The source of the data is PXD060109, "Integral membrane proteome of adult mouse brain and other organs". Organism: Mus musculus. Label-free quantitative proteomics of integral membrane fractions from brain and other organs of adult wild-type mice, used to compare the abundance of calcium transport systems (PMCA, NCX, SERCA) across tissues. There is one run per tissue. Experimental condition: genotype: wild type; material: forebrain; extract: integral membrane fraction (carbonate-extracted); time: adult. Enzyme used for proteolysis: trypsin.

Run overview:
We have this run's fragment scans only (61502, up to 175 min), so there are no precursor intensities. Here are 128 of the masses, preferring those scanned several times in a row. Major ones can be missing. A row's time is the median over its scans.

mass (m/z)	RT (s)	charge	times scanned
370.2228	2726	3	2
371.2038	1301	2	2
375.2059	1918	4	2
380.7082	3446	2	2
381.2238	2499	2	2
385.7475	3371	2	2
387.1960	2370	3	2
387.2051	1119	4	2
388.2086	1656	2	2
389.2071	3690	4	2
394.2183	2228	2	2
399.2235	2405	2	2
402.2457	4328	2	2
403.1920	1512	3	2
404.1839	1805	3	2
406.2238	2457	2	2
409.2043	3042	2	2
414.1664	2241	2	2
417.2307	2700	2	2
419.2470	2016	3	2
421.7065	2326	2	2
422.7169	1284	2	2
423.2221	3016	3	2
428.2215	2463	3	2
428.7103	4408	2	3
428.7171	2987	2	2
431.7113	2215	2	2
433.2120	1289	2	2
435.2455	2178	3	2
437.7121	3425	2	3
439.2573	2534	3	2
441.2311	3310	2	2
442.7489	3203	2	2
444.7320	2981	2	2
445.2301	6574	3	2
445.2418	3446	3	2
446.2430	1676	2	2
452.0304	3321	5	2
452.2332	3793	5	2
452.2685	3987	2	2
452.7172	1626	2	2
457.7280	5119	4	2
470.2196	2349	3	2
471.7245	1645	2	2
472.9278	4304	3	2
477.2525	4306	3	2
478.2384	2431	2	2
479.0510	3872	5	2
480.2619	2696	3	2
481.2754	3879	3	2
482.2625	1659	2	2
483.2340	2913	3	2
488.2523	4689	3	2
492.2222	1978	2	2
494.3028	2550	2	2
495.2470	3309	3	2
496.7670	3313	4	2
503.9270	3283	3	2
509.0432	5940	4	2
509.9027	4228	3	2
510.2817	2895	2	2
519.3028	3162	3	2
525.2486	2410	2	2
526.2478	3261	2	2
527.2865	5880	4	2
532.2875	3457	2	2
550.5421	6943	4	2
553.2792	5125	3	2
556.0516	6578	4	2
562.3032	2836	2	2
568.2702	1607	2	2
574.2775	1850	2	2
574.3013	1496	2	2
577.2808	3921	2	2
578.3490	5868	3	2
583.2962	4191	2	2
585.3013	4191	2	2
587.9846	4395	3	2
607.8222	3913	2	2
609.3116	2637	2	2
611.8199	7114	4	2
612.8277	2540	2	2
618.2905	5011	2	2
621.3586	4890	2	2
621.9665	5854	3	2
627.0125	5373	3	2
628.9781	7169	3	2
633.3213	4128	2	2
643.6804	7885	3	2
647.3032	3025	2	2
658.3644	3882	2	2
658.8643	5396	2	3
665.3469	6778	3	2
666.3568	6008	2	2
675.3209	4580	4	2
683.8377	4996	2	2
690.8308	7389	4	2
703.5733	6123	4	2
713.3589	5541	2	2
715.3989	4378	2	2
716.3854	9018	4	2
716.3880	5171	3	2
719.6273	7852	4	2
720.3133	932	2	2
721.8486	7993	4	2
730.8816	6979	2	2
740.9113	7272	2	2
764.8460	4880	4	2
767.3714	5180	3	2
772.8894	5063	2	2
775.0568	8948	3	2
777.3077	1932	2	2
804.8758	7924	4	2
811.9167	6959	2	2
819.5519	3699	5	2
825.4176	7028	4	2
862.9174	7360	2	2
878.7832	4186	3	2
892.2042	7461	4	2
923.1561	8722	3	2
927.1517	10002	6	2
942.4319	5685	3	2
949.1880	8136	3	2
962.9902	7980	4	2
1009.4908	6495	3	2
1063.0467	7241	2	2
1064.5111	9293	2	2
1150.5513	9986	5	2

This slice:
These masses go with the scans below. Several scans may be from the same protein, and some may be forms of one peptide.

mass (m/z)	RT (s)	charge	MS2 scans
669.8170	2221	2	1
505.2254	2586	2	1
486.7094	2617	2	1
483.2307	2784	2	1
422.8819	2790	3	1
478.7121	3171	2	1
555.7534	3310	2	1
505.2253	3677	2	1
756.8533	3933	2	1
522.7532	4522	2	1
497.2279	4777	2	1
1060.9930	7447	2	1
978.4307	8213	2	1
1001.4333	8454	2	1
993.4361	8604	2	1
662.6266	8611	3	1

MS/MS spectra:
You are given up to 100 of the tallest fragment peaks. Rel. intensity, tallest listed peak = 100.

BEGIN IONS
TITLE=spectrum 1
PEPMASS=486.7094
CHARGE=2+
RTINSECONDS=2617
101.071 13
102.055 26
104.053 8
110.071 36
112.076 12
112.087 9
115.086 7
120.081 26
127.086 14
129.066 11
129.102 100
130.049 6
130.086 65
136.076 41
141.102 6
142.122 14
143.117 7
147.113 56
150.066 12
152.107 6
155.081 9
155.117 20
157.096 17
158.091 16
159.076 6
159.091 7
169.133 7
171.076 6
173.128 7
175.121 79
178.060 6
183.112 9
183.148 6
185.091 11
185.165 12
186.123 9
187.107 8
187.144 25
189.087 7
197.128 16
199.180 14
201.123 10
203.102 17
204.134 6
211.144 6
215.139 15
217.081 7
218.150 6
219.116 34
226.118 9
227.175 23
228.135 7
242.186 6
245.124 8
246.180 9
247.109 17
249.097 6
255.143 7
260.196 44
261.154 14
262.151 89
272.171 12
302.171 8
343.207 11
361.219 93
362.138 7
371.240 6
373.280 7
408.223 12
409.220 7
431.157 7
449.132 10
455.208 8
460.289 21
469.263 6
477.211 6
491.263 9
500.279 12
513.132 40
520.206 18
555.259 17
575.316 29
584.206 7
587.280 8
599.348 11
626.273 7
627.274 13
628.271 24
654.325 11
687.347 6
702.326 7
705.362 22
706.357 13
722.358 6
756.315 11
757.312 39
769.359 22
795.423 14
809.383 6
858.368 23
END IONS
Peak labels:
m/z 361.219: y3
m/z 262.151: y2
m/z 175.121: y1
m/z 513.132: b4
m/z 219.116: a2
m/z 575.316: y5
m/z 460.289: y4
m/z 247.109: b2
m/z 158.091: y1-NH3
m/z 343.207: y3-H2O
m/z 449.132: b4-CH4SO
m/z 112.087: R-NH3 immonium
m/z 183.112: b2-CH4SO
m/z 245.124: y2-NH3
m/z 104.053: M immonium
Candidate: M[Oxidation]VC[Trioxidation]DVVSR
Match confidence: fairly high, 90%
Source protein: Guanine nucleotide-binding protein G(o) subunit alpha (Gnao1, P18872)

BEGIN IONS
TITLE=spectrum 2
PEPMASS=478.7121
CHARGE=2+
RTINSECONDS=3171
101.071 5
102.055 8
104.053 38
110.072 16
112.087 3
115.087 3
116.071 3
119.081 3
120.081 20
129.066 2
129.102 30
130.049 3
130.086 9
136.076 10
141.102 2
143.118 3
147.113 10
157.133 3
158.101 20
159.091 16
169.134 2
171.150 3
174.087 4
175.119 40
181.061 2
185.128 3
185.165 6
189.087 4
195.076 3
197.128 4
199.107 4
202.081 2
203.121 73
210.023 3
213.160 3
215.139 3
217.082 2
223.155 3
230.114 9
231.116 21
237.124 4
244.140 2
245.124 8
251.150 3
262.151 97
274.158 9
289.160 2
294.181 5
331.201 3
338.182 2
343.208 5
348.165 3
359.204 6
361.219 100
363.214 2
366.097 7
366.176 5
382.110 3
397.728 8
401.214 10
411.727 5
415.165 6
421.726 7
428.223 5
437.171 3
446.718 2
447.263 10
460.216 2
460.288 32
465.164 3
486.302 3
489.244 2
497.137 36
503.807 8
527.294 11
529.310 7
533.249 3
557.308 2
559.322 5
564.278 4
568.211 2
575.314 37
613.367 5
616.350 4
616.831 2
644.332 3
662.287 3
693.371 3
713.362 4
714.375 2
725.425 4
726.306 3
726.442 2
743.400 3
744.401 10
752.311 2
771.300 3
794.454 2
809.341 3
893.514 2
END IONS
Against scan 1, this peptide measures about 15.99 Da lighter. The peaks in common include that scan's y1, y2, y3, y4 and y5. Moved by the same mass: that scan's b2 to 231.116, b4 to 497.137.
Peak labels:
m/z 361.219: y3
m/z 262.151: y2
m/z 203.121: a2
m/z 175.119: y1
m/z 104.053: M immonium
m/z 575.314: y5
m/z 497.137: b4
m/z 460.288: y4
m/z 231.116: b2
m/z 245.124: y2-NH3
m/z 366.097: int. VC[Trioxidation]D
m/z 343.208: y3-H2O
m/z 465.164: int. VC[Trioxidation]DV
m/z 112.087: R-NH3 immonium
m/z 726.306: y6
m/z 382.110: b3
m/z 244.140: y2-H2O
m/z 557.308: y5-H2O
Candidate: MVC[Trioxidation]DVVSR
Match confidence: fairly high, 90%
Source protein: Guanine nucleotide-binding protein G(o) subunit alpha (Gnao1, P18872)

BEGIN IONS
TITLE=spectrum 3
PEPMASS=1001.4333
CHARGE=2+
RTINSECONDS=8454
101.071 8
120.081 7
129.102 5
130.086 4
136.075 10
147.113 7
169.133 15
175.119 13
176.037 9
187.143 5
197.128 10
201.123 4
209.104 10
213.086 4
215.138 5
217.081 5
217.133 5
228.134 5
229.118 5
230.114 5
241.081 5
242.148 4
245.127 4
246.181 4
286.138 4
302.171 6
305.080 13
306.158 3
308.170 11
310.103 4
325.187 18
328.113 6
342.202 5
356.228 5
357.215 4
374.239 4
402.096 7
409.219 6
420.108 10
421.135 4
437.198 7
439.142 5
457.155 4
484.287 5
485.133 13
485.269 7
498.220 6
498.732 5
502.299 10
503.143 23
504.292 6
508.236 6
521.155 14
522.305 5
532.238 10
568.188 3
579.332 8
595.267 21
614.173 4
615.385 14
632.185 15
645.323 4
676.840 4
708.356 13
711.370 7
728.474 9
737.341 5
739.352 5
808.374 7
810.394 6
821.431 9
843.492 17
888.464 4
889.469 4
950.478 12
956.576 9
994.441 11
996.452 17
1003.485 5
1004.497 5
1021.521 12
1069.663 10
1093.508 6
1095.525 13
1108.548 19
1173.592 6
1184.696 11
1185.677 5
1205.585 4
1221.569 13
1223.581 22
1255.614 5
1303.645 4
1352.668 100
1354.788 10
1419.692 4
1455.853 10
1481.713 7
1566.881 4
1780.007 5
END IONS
Peak labels:
m/z 1352.668: y12
m/z 503.143: b4-H2O
m/z 595.267: y5
m/z 1108.548: y10
m/z 632.185: b5-H2O
m/z 521.155: b4
m/z 305.080: b2
m/z 175.119: y1
m/z 708.356: y6
m/z 1021.521: y9
m/z 950.478: y8
m/z 532.238: int. PFSAE
m/z 420.108: b3
m/z 821.431: y7
m/z 176.037: b1
m/z 437.198: y3
m/z 1481.713: y13
m/z 120.081: F immonium
m/z 402.096: b3-H2O
m/z 508.236: y4
m/z 1004.497: y9-NH3
m/z 241.081: b2-CH4SO
m/z 1255.614: y11
m/z 645.323: int. PFSAEL
m/z 457.155: b4-CH4SO
m/z 676.840: y12++
m/z 306.158: y2
Candidate: [Formyl]-M[Oxidation]EDTEPFSAELLSAMMR
Match confidence: fairly high, 90%
Source protein: Guanine nucleotide-binding protein G(o) subunit alpha (Gnao1, P18872)

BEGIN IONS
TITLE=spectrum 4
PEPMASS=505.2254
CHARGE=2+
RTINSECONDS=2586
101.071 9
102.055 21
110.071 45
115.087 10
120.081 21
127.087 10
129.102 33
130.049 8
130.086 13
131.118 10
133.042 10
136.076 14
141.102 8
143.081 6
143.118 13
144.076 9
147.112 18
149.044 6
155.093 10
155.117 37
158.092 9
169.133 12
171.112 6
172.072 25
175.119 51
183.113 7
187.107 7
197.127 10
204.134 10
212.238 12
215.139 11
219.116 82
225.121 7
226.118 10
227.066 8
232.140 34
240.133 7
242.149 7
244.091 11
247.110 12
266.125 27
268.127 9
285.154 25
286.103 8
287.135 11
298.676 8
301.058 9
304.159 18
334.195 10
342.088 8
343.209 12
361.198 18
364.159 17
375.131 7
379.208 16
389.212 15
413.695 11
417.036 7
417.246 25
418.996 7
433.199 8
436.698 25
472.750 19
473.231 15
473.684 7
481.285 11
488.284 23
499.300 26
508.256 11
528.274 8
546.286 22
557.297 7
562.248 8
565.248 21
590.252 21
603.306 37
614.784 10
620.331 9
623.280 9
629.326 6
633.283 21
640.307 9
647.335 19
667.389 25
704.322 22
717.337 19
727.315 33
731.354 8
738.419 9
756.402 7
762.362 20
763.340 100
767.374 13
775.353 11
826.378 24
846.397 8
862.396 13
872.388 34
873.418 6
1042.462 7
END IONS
Peak labels:
m/z 763.340: y6
m/z 219.116: a2
m/z 175.119: y1
m/z 603.306: y5
m/z 488.284: y4
m/z 389.212: y3
m/z 862.396: y7
m/z 247.110: b2
m/z 133.042: C(cam) immonium
m/z 158.092: y1-NH3
m/z 183.113: b2-CH4SO
m/z 375.131: int. VC[Carbamidomethyl]D
Candidate: M[Oxidation]VC[Carbamidomethyl]DVVS[Formyl]R
Match confidence: fairly high, 90%
Source protein: Guanine nucleotide-binding protein G(o) subunit alpha (Gnao1, P18872)

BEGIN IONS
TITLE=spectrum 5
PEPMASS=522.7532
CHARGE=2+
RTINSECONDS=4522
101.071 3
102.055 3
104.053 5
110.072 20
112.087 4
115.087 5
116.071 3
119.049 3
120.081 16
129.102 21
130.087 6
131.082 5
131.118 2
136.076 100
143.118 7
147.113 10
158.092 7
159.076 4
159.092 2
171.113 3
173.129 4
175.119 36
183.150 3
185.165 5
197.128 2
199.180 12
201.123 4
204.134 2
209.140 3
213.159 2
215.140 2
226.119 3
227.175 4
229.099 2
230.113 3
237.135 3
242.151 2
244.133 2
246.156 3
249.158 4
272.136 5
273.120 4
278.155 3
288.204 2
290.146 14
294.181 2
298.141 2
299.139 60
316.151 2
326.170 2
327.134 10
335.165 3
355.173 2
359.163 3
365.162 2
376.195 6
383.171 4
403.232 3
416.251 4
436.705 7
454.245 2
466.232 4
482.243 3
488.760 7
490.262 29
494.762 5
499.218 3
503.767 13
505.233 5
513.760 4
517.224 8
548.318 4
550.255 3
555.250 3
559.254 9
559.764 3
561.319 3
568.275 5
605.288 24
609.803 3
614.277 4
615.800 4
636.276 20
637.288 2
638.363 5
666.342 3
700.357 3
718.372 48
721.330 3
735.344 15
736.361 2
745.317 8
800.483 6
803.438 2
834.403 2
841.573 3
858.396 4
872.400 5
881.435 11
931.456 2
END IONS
Peak labels:
m/z 136.076: Y immonium
m/z 299.139: a2
m/z 718.372: y6
m/z 175.119: y1
m/z 490.262: y4
m/z 605.288: y5
m/z 290.146: y2
m/z 881.435: y7
m/z 327.134: b2
m/z 158.092: y1-NH3
m/z 272.136: y2-H2O
m/z 201.123: int. SL
m/z 112.087: R-NH3 immonium
m/z 273.120: y2-NH3
m/z 173.129: int. SL-CO
m/z 555.250: b4
m/z 403.232: y3
m/z 700.357: y6-H2O
m/z 316.151: int. LDS
m/z 298.141: int. LDS-H2O
Candidate: YYLDSLDR
Match confidence: high, 99%
Source protein: Guanine nucleotide-binding protein G(o) subunit alpha (Gnao1, P18872)
Probable co-eluting peptide: SADKDPMLLSGTHVMEGSGR [z=4] - b2 159.076, y4 376.195, y5 505.233, b5 517.224, b6 614.277, y6 636.276, y7 735.344, b7 745.317, y8 872.400

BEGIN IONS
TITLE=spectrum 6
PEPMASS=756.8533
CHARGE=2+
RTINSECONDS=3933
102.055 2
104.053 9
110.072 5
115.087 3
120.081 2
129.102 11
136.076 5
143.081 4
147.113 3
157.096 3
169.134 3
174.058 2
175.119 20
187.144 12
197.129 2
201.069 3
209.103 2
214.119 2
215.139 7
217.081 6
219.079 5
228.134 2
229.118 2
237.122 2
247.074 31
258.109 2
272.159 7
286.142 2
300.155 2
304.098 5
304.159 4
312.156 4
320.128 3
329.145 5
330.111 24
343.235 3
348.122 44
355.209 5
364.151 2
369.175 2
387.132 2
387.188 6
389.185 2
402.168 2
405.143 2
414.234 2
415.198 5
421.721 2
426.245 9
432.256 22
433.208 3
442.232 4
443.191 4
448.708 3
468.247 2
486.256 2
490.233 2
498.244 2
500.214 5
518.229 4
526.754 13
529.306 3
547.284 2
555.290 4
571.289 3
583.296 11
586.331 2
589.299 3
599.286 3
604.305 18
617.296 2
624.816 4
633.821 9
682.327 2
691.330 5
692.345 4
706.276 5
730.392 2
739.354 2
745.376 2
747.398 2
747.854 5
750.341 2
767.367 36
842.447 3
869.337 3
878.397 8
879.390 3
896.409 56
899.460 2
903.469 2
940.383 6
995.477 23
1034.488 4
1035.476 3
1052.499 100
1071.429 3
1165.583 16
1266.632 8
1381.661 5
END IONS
Peak labels:
m/z 1052.499: y9
m/z 896.409: y7
m/z 348.122: b3
m/z 767.367: y6
m/z 247.074: b2
m/z 330.111: b3-H2O
m/z 995.477: y8
m/z 432.256: y3
m/z 175.119: y1
m/z 604.305: y5
m/z 1165.583: y10
m/z 526.754: y9++
m/z 187.144: int. TL-CO
m/z 129.102: int. GV-CO
m/z 583.296: y10++
m/z 633.821: y11++
m/z 104.053: M immonium
m/z 878.397: y7-H2O
m/z 1266.632: y11
m/z 215.139: int. TL
m/z 272.159: int. TLG
m/z 387.188: int. DTLG
m/z 217.081: int. DT
m/z 691.330: y12++
m/z 219.079: a2
m/z 747.854: p-H2O++
m/z 136.076: Y immonium
m/z 1381.661: y12
m/z 500.214: b5-H2O
m/z 518.229: b5
m/z 624.816: y11-H2O++
m/z 443.191: b4-H2O
m/z 304.159: y2
m/z 1034.488: y9-H2O
m/z 1035.476: y9-NH3
m/z 157.096: int. GV
m/z 879.390: y7-NH3
m/z 599.286: b6-H2O
m/z 448.708: y7++
m/z 320.128: a3
m/z 589.299: a6
m/z 682.327: y12-H2O++
m/z 547.284: y4
m/z 197.129: int. TL-H2O
m/z 617.296: b6
m/z 498.244: y8++
m/z 286.142: int. GVE
m/z 490.233: a5
m/z 750.341: y6-NH3
m/z 102.055: E immonium
m/z 229.118: int. VE
Candidate: MDTLGVEYGDKER
Match confidence: high, 99%
Source protein: Guanine nucleotide-binding protein G(o) subunit alpha (Gnao1, P18872)

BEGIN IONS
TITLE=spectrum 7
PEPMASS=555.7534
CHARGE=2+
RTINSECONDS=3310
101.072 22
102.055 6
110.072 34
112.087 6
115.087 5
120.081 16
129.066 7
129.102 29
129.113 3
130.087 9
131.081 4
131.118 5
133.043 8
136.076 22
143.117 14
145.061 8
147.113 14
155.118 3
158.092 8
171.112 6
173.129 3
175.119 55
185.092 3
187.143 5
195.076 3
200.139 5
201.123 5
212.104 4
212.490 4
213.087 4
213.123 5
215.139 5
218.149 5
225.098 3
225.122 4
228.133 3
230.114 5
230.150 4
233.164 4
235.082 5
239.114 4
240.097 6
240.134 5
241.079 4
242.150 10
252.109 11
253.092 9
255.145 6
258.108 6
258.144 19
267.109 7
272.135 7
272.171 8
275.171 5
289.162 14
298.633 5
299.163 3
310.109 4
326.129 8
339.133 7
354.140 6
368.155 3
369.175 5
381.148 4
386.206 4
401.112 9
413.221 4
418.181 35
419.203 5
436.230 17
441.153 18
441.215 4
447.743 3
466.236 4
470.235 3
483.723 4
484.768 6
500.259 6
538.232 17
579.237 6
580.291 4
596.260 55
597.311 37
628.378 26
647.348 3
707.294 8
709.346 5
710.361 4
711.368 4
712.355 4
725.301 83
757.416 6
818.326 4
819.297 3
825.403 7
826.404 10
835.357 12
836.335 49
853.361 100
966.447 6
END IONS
Peak labels:
m/z 853.361: y6
m/z 725.301: y5
m/z 175.119: y1
m/z 596.260: y4
m/z 836.335: y6-NH3
m/z 418.181: y6-H2O++
m/z 101.072: Q immonium
m/z 258.144: b3
m/z 436.230: y3
m/z 120.081: F immonium
m/z 143.117: int. GI-CO
m/z 289.162: y2
m/z 835.357: y6-H2O
m/z 242.150: int. IQ
m/z 158.092: y1-NH3
m/z 133.043: C(cam) immonium
m/z 145.061: b2
m/z 707.294: y5-H2O
m/z 272.135: y2-NH3
m/z 112.087: R-NH3 immonium
m/z 102.055: E immonium
m/z 579.237: y4-NH3
m/z 171.112: int. GI
m/z 258.108: int. QE
m/z 966.447: y7
m/z 240.097: int. QE-H2O
m/z 240.134: b3-H2O
m/z 369.175: b4-NH3
m/z 298.633: y4++
m/z 230.114: int. QE-CO
m/z 419.203: y3-NH3
m/z 483.723: y7++
m/z 230.150: a3
m/z 386.206: b4
m/z 129.113: R immonium
Candidate: SGIQEC[Carbamidomethyl]FNR
Match confidence: high, 99%
Source protein: Guanine nucleotide-binding protein G(o) subunit alpha (Gnao1, P18872)

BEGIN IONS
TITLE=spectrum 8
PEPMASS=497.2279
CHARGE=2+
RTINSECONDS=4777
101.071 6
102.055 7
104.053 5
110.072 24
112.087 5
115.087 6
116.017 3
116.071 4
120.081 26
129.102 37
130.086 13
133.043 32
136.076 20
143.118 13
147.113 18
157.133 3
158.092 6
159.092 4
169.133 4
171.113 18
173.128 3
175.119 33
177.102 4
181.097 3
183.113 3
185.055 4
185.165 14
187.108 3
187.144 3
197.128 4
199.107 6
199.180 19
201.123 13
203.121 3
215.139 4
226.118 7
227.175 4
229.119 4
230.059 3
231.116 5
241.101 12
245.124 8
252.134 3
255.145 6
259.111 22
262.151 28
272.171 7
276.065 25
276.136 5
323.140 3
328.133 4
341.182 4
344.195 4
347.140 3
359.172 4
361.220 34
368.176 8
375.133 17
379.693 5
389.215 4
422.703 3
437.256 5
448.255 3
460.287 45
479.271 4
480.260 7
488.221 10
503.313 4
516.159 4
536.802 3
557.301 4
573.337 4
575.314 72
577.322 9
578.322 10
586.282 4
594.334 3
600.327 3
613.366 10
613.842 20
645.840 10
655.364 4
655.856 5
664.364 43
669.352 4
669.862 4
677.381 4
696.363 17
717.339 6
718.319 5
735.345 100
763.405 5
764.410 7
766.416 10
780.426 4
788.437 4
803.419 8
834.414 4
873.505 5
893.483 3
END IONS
Relative to scan 2, this peptide measures about 37.03 Da heavier. The peaks in common include that scan's y1, y2, y3, y4 and y5.
Peak labels:
m/z 735.345: y6
m/z 575.314: y5
m/z 460.287: y4
m/z 361.220: y3
m/z 175.119: y1
m/z 133.043: C(cam) immonium
m/z 262.151: y2
m/z 259.111: b2
m/z 375.133: int. VC[Carbamidomethyl]D
m/z 241.101: b2-H2O
m/z 488.221: p-H2O++
m/z 368.176: y6++
m/z 245.124: y2-NH3
m/z 717.339: y6-H2O
m/z 158.092: y1-NH3
m/z 231.116: a2
m/z 112.087: R-NH3 immonium
m/z 718.319: y6-NH3
m/z 104.053: M immonium
m/z 557.301: y5-H2O
m/z 359.172: y6-H2O++
m/z 516.159: b4-H2O
m/z 344.195: y3-NH3
m/z 834.414: y7
Candidate: [Formyl]-MVC[Carbamidomethyl]DVVSR
Match confidence: medium, 70%
Source protein: Guanine nucleotide-binding protein G(o) subunit alpha (Gnao1, P18872), if the peptide is right

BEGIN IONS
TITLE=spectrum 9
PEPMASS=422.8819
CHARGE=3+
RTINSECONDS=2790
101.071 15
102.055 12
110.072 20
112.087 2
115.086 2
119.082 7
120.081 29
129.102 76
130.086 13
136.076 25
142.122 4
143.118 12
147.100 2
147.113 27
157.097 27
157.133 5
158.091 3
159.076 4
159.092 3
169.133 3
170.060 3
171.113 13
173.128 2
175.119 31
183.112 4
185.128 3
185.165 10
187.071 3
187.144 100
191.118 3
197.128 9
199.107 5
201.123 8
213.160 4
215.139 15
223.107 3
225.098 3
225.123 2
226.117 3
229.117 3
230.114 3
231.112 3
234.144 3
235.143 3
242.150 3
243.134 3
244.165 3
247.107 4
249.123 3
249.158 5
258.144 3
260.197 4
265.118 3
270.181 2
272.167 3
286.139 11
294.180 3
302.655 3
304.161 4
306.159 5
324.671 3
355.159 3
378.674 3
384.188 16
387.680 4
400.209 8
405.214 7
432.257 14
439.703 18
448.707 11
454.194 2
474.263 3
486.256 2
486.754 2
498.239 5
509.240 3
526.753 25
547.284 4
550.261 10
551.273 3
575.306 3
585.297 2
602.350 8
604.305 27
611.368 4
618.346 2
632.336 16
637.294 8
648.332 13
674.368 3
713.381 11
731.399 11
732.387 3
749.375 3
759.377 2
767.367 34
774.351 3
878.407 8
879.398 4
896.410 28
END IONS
Relative to scan 6, the neutral mass is about 246.07 Da lighter. Recurring here: scan 6's y3, y4, y5, y6, y7, y7++, y8++ and y9++.
Peak labels:
m/z 187.144: a2
m/z 129.102: int. GV-CO
m/z 767.367: y6
m/z 175.119: y1
m/z 896.410: y7
m/z 604.305: y5
m/z 157.097: int. GV
m/z 136.076: Y immonium
m/z 526.753: y9++
m/z 439.703: y7-H2O++
m/z 384.188: y6++
m/z 215.139: b2
m/z 432.257: y3
m/z 171.113: int. LG
m/z 143.118: int. LG-CO
m/z 102.055: E immonium
m/z 448.707: y7++
m/z 286.139: int. GVE
m/z 197.128: b2-H2O
m/z 878.407: y7-H2O
m/z 201.123: int. VE-CO
m/z 498.239: y8++
m/z 547.284: y4
m/z 304.161: y2
m/z 244.165: a3
m/z 229.117: int. VE
m/z 258.144: int. KE
m/z 302.655: y5++
m/z 158.091: y1-NH3
m/z 112.087: R-NH3 immonium
m/z 270.181: int. LGV
Candidate: TLGVEYGDKER
Match confidence: high, 99%
Source protein: Guanine nucleotide-binding protein G(o) subunit alpha (Gnao1, P18872)

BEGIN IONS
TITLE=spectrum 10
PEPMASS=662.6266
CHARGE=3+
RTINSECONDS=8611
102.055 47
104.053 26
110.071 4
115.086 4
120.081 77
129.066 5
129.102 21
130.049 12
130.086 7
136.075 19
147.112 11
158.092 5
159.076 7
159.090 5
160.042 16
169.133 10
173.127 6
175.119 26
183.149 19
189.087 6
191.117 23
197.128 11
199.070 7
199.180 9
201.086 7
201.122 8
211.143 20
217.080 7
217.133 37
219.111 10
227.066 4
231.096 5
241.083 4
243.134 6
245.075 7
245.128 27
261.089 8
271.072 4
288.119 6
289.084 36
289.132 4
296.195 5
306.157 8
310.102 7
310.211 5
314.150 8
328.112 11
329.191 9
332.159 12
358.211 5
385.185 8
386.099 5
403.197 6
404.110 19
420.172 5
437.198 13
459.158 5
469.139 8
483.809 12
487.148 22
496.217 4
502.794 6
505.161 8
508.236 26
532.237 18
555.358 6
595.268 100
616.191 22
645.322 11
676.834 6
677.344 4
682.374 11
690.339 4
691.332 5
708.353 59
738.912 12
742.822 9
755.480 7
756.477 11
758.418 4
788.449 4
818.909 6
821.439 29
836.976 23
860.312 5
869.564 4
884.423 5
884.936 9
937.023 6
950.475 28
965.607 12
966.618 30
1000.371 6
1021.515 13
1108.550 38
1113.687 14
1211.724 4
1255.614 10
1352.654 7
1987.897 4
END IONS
Compared with scan 3, this peptide measures about 15.99 Da lighter. The peaks in common include scan 3's y6, y7, y8, y9, y10, y11, y12 and y12++. Moved by the same mass: scan 3's b1 to 160.042, b2 to 289.084, b3 to 404.110, b4 to 505.161.
Peak labels:
m/z 595.268: y5
m/z 120.081: F immonium
m/z 708.353: y6
m/z 102.055: E immonium
m/z 1108.550: y10
m/z 217.133: int. PF-CO
m/z 289.084: b2
m/z 821.439: y7
m/z 950.475: y8
m/z 245.128: int. PF
m/z 508.236: y4
m/z 175.119: y1
m/z 104.053: M immonium
m/z 487.148: b4-H2O
m/z 616.191: b5-H2O
m/z 404.110: b3
m/z 532.237: int. PFSAE
m/z 160.042: b1
m/z 437.198: y3
m/z 1021.515: y9
m/z 332.159: int. PFS
m/z 645.322: int. PFSAEL
m/z 1255.614: y11
m/z 314.150: int. PFS-H2O
m/z 261.089: a2
m/z 201.122: int. LS
m/z 306.157: y2
m/z 505.161: b4
m/z 199.070: int. DT-H2O
m/z 201.086: int. AE
m/z 245.075: int. ED
m/z 217.080: int. DT
m/z 1352.654: y12
m/z 159.076: int. SA
m/z 173.127: int. LS-CO
m/z 243.134: int. EL
m/z 403.197: int. PFSA
m/z 676.834: y12++
m/z 288.119: int. SAE
m/z 189.087: int. DT-CO
m/z 691.332: y6-NH3
m/z 420.172: y3-NH3
m/z 860.312: b7-H2O
m/z 158.092: y1-NH3
m/z 386.099: b3-H2O
m/z 231.096: int. TE
m/z 289.132: y2-NH3
m/z 690.339: y6-H2O
m/z 227.066: int. ED-H2O
m/z 271.072: b2-H2O
Candidate: [Formyl]-MEDTEPFSAELLSAMMR
Match confidence: fairly high, 85%
Source protein: Guanine nucleotide-binding protein G(o) subunit alpha (Gnao1, P18872)

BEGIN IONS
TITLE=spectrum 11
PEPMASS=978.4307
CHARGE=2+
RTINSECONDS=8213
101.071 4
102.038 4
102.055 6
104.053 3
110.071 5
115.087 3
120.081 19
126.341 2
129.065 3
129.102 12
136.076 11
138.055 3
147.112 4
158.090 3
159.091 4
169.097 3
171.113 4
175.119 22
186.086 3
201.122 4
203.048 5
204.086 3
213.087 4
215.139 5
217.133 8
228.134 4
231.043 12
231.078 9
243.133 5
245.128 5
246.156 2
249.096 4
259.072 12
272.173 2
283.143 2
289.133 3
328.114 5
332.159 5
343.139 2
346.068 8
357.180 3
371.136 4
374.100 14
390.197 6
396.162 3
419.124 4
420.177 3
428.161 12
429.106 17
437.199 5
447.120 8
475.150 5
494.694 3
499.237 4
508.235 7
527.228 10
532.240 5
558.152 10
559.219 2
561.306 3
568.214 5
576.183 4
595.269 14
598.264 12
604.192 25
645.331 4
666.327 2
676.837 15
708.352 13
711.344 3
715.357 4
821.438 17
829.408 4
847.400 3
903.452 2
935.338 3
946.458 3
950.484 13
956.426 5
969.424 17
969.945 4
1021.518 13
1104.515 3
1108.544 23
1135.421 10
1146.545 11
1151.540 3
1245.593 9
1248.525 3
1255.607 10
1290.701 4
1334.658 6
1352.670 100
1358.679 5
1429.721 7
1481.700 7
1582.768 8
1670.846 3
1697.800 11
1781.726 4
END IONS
Against scan 3, this peptide measures about 46.01 Da lighter. Recurring here: that scan's y7, y8, y9, y10, y11, y12, y12++ and y13. Shifted by that mass: scan 3's b2 to 259.072, b3 to 374.100, b4 to 475.150.
Peak labels:
m/z 1352.670: y12
m/z 604.192: b5
m/z 1108.544: y10
m/z 175.119: y1
m/z 120.081: F immonium
m/z 821.438: y7
m/z 969.424: p-H2O++
m/z 676.837: y12++
m/z 374.100: b3
m/z 595.269: y5
m/z 950.484: y8
m/z 1021.518: y9
m/z 708.352: y6
m/z 259.072: b2
m/z 1697.800: y15
m/z 1135.421: b10
m/z 1255.607: y11
m/z 231.078: a2
m/z 1582.768: y14
m/z 217.133: int. PF-CO
m/z 508.235: y4
m/z 1481.700: y13
m/z 1334.658: y12-H2O
m/z 102.055: E immonium
m/z 475.150: b4
m/z 437.199: y3
m/z 215.139: int. EL-CO
m/z 328.114: int. E[Dehydrated]DT
m/z 332.159: int. PFS
m/z 243.133: int. EL
m/z 532.240: int. PFSAE
m/z 245.128: int. PF
m/z 1781.726: b16
m/z 201.122: int. LS
m/z 420.177: y3-NH3
m/z 104.053: M immonium
m/z 935.338: b8
m/z 1248.525: b11
m/z 289.133: y2-NH3
m/z 158.090: y1-NH3
Candidate: M[Oxidation]E[Dehydrated]DTEPFSAELLSAMMR
Match confidence: fairly high, 85%
Source protein: Guanine nucleotide-binding protein G(o) subunit alpha (Gnao1, P18872)

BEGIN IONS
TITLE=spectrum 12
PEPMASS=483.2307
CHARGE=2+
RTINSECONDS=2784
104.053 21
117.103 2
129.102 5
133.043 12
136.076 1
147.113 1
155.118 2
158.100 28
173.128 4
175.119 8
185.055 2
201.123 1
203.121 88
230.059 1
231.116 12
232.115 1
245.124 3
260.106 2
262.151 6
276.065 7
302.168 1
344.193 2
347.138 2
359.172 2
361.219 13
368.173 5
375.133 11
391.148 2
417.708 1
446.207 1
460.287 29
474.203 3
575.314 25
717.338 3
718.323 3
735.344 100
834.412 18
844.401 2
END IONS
Relative to scan 2, the neutral mass is about 9.04 Da heavier. Recurring here: that scan's b2, y1, y2, y3, y4 and y5. Shifted by that mass: scan 2's b3 to 391.148, y6 to 735.344.
Peak labels:
m/z 735.344: y6
m/z 203.121: a2
m/z 460.287: y4
m/z 575.314: y5
m/z 104.053: M immonium
m/z 834.412: y7
m/z 361.219: y3
m/z 231.116: b2
m/z 133.043: C(cam) immonium
m/z 375.133: int. VC[Carbamidomethyl]D
m/z 175.119: y1
m/z 276.065: int. C[Carbamidomethyl]D
m/z 262.151: y2
m/z 368.173: y6++
m/z 474.203: int. VC[Carbamidomethyl]DV
m/z 717.338: y6-H2O
m/z 245.124: y2-NH3
m/z 718.323: y6-NH3
m/z 344.193: y3-NH3
m/z 260.106: int. VC[Carbamidomethyl]
m/z 359.172: y6-H2O++
m/z 391.148: b3
m/z 417.708: y7++
Candidate: MVC[Carbamidomethyl]DVVSR
Match confidence: high, 99%
Source protein: Guanine nucleotide-binding protein G(o) subunit alpha (Gnao1, P18872)

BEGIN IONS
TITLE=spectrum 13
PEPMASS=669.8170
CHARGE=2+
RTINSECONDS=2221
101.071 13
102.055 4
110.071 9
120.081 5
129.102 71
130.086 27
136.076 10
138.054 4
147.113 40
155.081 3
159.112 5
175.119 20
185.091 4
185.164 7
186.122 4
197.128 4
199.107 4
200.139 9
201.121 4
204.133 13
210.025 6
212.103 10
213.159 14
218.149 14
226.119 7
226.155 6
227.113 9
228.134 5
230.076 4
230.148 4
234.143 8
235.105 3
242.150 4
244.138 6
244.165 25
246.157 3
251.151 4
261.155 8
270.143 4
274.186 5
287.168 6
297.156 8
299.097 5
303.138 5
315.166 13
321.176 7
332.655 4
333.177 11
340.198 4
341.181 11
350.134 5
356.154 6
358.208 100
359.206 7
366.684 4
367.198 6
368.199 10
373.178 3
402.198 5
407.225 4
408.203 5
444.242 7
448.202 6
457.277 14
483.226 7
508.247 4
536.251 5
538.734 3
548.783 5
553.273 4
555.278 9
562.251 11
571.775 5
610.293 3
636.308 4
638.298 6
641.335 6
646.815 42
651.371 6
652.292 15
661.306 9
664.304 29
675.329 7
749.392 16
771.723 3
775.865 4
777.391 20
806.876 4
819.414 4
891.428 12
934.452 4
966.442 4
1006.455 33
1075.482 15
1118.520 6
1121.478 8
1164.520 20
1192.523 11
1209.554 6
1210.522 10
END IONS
Peak labels:
m/z 129.102: y1-H2O
m/z 147.113: y1
m/z 1006.455: b8
m/z 664.304: b5
m/z 130.086: y1-NH3
m/z 1164.520: a10
m/z 777.391: b6
m/z 749.392: a6
m/z 218.149: y2
m/z 101.071: Q immonium
m/z 315.166: y3-H2O
m/z 891.428: b7
m/z 562.251: y5
m/z 333.177: y3
m/z 1192.523: b10
m/z 136.076: Y immonium
m/z 200.139: y2-H2O
m/z 661.306: p-NH3++
m/z 227.113: b2-NH3
m/z 1121.478: b9
m/z 675.329: y6
m/z 244.138: b2
m/z 356.154: b3-NH3
m/z 448.202: y4
m/z 536.251: b4
m/z 402.198: y7++
m/z 636.308: a5
m/z 102.055: E immonium
m/z 966.442: y8
m/z 201.121: y2-NH3
m/z 332.655: b5++
m/z 508.247: a4
m/z 373.178: b3
Candidate: SREYQLNDS[Formyl]AK
Match confidence: fairly high, 90%
Source protein: Guanine nucleotide-binding protein G(o) subunit alpha (Gnao1, P18872)

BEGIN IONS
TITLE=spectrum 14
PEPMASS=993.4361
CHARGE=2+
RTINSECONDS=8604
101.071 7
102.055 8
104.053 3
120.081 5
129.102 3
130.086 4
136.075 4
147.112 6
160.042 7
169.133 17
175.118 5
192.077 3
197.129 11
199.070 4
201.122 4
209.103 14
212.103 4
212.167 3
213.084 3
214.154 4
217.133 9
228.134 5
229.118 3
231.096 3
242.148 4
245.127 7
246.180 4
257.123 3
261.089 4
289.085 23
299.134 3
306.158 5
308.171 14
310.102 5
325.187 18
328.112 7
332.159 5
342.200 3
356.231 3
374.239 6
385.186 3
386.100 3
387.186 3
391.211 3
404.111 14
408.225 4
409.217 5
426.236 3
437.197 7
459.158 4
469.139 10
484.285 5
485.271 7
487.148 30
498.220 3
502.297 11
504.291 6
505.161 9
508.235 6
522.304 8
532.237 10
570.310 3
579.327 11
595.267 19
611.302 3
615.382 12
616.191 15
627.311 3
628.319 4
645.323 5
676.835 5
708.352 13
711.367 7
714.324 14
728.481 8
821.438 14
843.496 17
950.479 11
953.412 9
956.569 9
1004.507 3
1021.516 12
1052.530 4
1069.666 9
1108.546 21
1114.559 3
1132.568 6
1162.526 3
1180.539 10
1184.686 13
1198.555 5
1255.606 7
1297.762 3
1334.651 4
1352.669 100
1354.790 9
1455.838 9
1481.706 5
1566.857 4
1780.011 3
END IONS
Same neutral mass as scan 10, in a different charge state and at about the same time. The peaks in common include scan 10's y6, y7, y8, y9, y10, y11, y12 and y12++.
Peak labels:
m/z 1352.669: y12
m/z 487.148: b4-H2O
m/z 289.085: b2
m/z 1108.546: y10
m/z 595.267: y5
m/z 616.191: b5-H2O
m/z 821.438: y7
m/z 404.111: b3
m/z 708.352: y6
m/z 1021.516: y9
m/z 950.479: y8
m/z 532.237: int. PFSAE
m/z 505.161: b4
m/z 217.133: int. PF-CO
m/z 102.055: E immonium
m/z 1255.606: y11
m/z 437.197: y3
m/z 245.127: int. PF
m/z 160.042: b1
m/z 508.235: y4
m/z 1481.706: y13
m/z 120.081: F immonium
m/z 676.835: y12++
m/z 332.159: int. PFS
m/z 306.158: y2
m/z 645.323: int. PFSAEL
m/z 175.118: y1
m/z 261.089: a2
m/z 1334.651: y12-H2O
m/z 201.122: int. LS
m/z 104.053: M immonium
m/z 213.084: int. TE-H2O
m/z 231.096: int. TE
m/z 386.100: b3-H2O
Candidate: [Formyl]-MEDTEPFSAELLSAMMR
Match confidence: fairly high, 85%
Source protein: Guanine nucleotide-binding protein G(o) subunit alpha (Gnao1, P18872)

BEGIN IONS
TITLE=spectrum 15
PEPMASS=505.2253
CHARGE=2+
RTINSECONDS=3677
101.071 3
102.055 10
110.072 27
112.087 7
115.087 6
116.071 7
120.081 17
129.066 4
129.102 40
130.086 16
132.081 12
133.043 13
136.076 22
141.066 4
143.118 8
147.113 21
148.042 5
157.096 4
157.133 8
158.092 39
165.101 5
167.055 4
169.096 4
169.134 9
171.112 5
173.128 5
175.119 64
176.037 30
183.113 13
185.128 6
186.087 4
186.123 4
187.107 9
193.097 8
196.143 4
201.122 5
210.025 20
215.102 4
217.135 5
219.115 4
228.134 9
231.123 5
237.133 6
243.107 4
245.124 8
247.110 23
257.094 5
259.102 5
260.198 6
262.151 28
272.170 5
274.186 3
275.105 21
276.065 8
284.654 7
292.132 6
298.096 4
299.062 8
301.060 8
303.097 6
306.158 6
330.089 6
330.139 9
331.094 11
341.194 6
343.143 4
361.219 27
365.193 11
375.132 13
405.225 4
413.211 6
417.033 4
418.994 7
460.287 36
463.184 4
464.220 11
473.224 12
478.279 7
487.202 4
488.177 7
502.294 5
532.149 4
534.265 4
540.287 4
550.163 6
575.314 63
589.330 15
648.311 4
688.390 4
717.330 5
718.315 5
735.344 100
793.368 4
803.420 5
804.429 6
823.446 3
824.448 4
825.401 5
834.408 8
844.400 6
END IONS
Relative to scan 1, the neutral mass is about 37.03 Da heavier. Recurring here: scan 1's y1, y2, y3, y4 and y5. Shifted by that mass: that scan's b4 to 550.163.
Peak labels:
m/z 735.344: y6
m/z 175.119: y1
m/z 575.314: y5
m/z 158.092: y1-NH3
m/z 460.287: y4
m/z 176.037: b1
m/z 262.151: y2
m/z 361.219: y3
m/z 247.110: a2
m/z 275.105: b2
m/z 375.132: int. VC[Carbamidomethyl]D
m/z 133.043: C(cam) immonium
m/z 473.224: p-CH4SO++
m/z 187.107: int. VS
m/z 276.065: int. C[Carbamidomethyl]D
m/z 245.124: y2-NH3
m/z 834.408: y7
m/z 112.087: R-NH3 immonium
m/z 550.163: b4
m/z 257.094: b2-H2O
m/z 717.330: y6-H2O
m/z 718.315: y6-NH3
m/z 148.042: a1
m/z 215.102: int. DV
m/z 169.096: int. VS-H2O
m/z 532.149: b4-H2O
Candidate: [Formyl]-M[Oxidation]VC[Carbamidomethyl]DVVSR
Match confidence: fairly high, 90%
Source protein: Guanine nucleotide-binding protein G(o) subunit alpha (Gnao1, P18872)

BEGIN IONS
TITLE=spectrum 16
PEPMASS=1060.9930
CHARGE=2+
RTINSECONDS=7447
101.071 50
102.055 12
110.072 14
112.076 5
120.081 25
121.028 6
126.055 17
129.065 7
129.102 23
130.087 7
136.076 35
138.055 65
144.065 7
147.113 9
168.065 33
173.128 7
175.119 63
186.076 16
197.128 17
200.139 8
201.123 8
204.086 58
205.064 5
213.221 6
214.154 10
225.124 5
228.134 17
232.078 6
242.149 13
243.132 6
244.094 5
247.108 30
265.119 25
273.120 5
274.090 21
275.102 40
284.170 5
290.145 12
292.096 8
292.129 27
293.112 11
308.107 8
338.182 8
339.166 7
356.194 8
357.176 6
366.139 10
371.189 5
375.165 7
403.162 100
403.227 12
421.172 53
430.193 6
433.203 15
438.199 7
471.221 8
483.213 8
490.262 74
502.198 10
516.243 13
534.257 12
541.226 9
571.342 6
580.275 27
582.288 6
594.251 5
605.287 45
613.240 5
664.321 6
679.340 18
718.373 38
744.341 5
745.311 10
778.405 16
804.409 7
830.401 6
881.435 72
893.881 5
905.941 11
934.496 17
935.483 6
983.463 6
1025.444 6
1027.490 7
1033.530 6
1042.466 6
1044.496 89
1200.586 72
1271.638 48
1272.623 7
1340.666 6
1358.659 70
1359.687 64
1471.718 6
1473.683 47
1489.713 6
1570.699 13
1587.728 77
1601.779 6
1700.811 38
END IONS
Against scan 5, the neutral mass is about 1076.48 Da heavier. Shared peaks include that scan's y1, y2, y3, y4, y5, y6 and y7.
Peak labels:
m/z 403.162: b3-H2O
m/z 1044.496: y8
m/z 1587.728: y13
m/z 490.262: y4
m/z 881.435: y7
m/z 1200.586: y9
m/z 1358.659: y11
m/z 175.119: y1
m/z 421.172: b3
m/z 101.071: Q immonium
m/z 1271.638: y10
m/z 1473.683: y12
m/z 605.287: y5
m/z 275.102: b2-H2O
m/z 718.373: y6
m/z 1700.811: y14
m/z 136.076: Y immonium
m/z 292.129: int. YQ
m/z 265.119: a2
m/z 228.134: int. LN
m/z 1570.699: y13-NH3
m/z 242.149: int. QL
m/z 516.243: b4-H2O
m/z 102.055: a1
m/z 290.145: y2
m/z 403.227: y3
m/z 534.257: b4
m/z 905.941: y15-H2O++
m/z 293.112: b2
m/z 214.154: int. QL-CO
m/z 745.311: b6-H2O
m/z 200.139: int. LN-CO
m/z 471.221: int. QLND
m/z 356.194: int. QLN
m/z 201.123: int. SL
m/z 173.128: int. SL-CO
m/z 430.193: int. LNDS
m/z 273.120: y2-NH3
Candidate: EYQLNDSAK[Formyl]YYLDSLDR
Match confidence: fairly high, 90%
Source protein: Guanine nucleotide-binding protein G(o) subunit alpha (Gnao1, P18872)

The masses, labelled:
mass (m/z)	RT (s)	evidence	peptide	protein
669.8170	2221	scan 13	SREYQLNDS[Formyl]AK	Gnao1
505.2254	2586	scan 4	M[Oxidation]VC[Carbamidomethyl]DVVS[Formyl]R	Gnao1
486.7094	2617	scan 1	M[Oxidation]VC[Trioxidation]DVVSR	Gnao1
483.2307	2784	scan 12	MVC[Carbamidomethyl]DVVSR	Gnao1
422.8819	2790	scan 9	TLGVEYGDKER	Gnao1
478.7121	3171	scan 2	MVC[Trioxidation]DVVSR	Gnao1
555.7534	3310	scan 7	SGIQEC[Carbamidomethyl]FNR	Gnao1
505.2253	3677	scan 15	[Formyl]-M[Oxidation]VC[Carbamidomethyl]DVVSR	Gnao1
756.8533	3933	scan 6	MDTLGVEYGDKER	Gnao1
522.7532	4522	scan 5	YYLDSLDR	Gnao1
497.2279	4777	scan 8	[Formyl]-MVC[Carbamidomethyl]DVVSR (uncertain)	Gnao1, if the peptide is right
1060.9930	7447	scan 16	EYQLNDSAK[Formyl]YYLDSLDR	Gnao1
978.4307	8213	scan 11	M[Oxidation]E[Dehydrated]DTEPFSAELLSAMMR	Gnao1
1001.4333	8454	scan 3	[Formyl]-M[Oxidation]EDTEPFSAELLSAMMR	Gnao1
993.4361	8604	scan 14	[Formyl]-MEDTEPFSAELLSAMMR	Gnao1
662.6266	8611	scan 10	[Formyl]-MEDTEPFSAELLSAMMR	Gnao1

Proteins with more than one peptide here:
- Scans 1, 2, 3, 4, 5, 6, 7, 9, 10, 11, 12, 13, 14, 15 and 16: 8 peptides of Guanine nucleotide-binding protein G(o) subunit alpha (Gnao1, P18872). These scans cover residues 88-100, 106-130 and 135-162 of its 354 residues. Scan 8 may belong here too.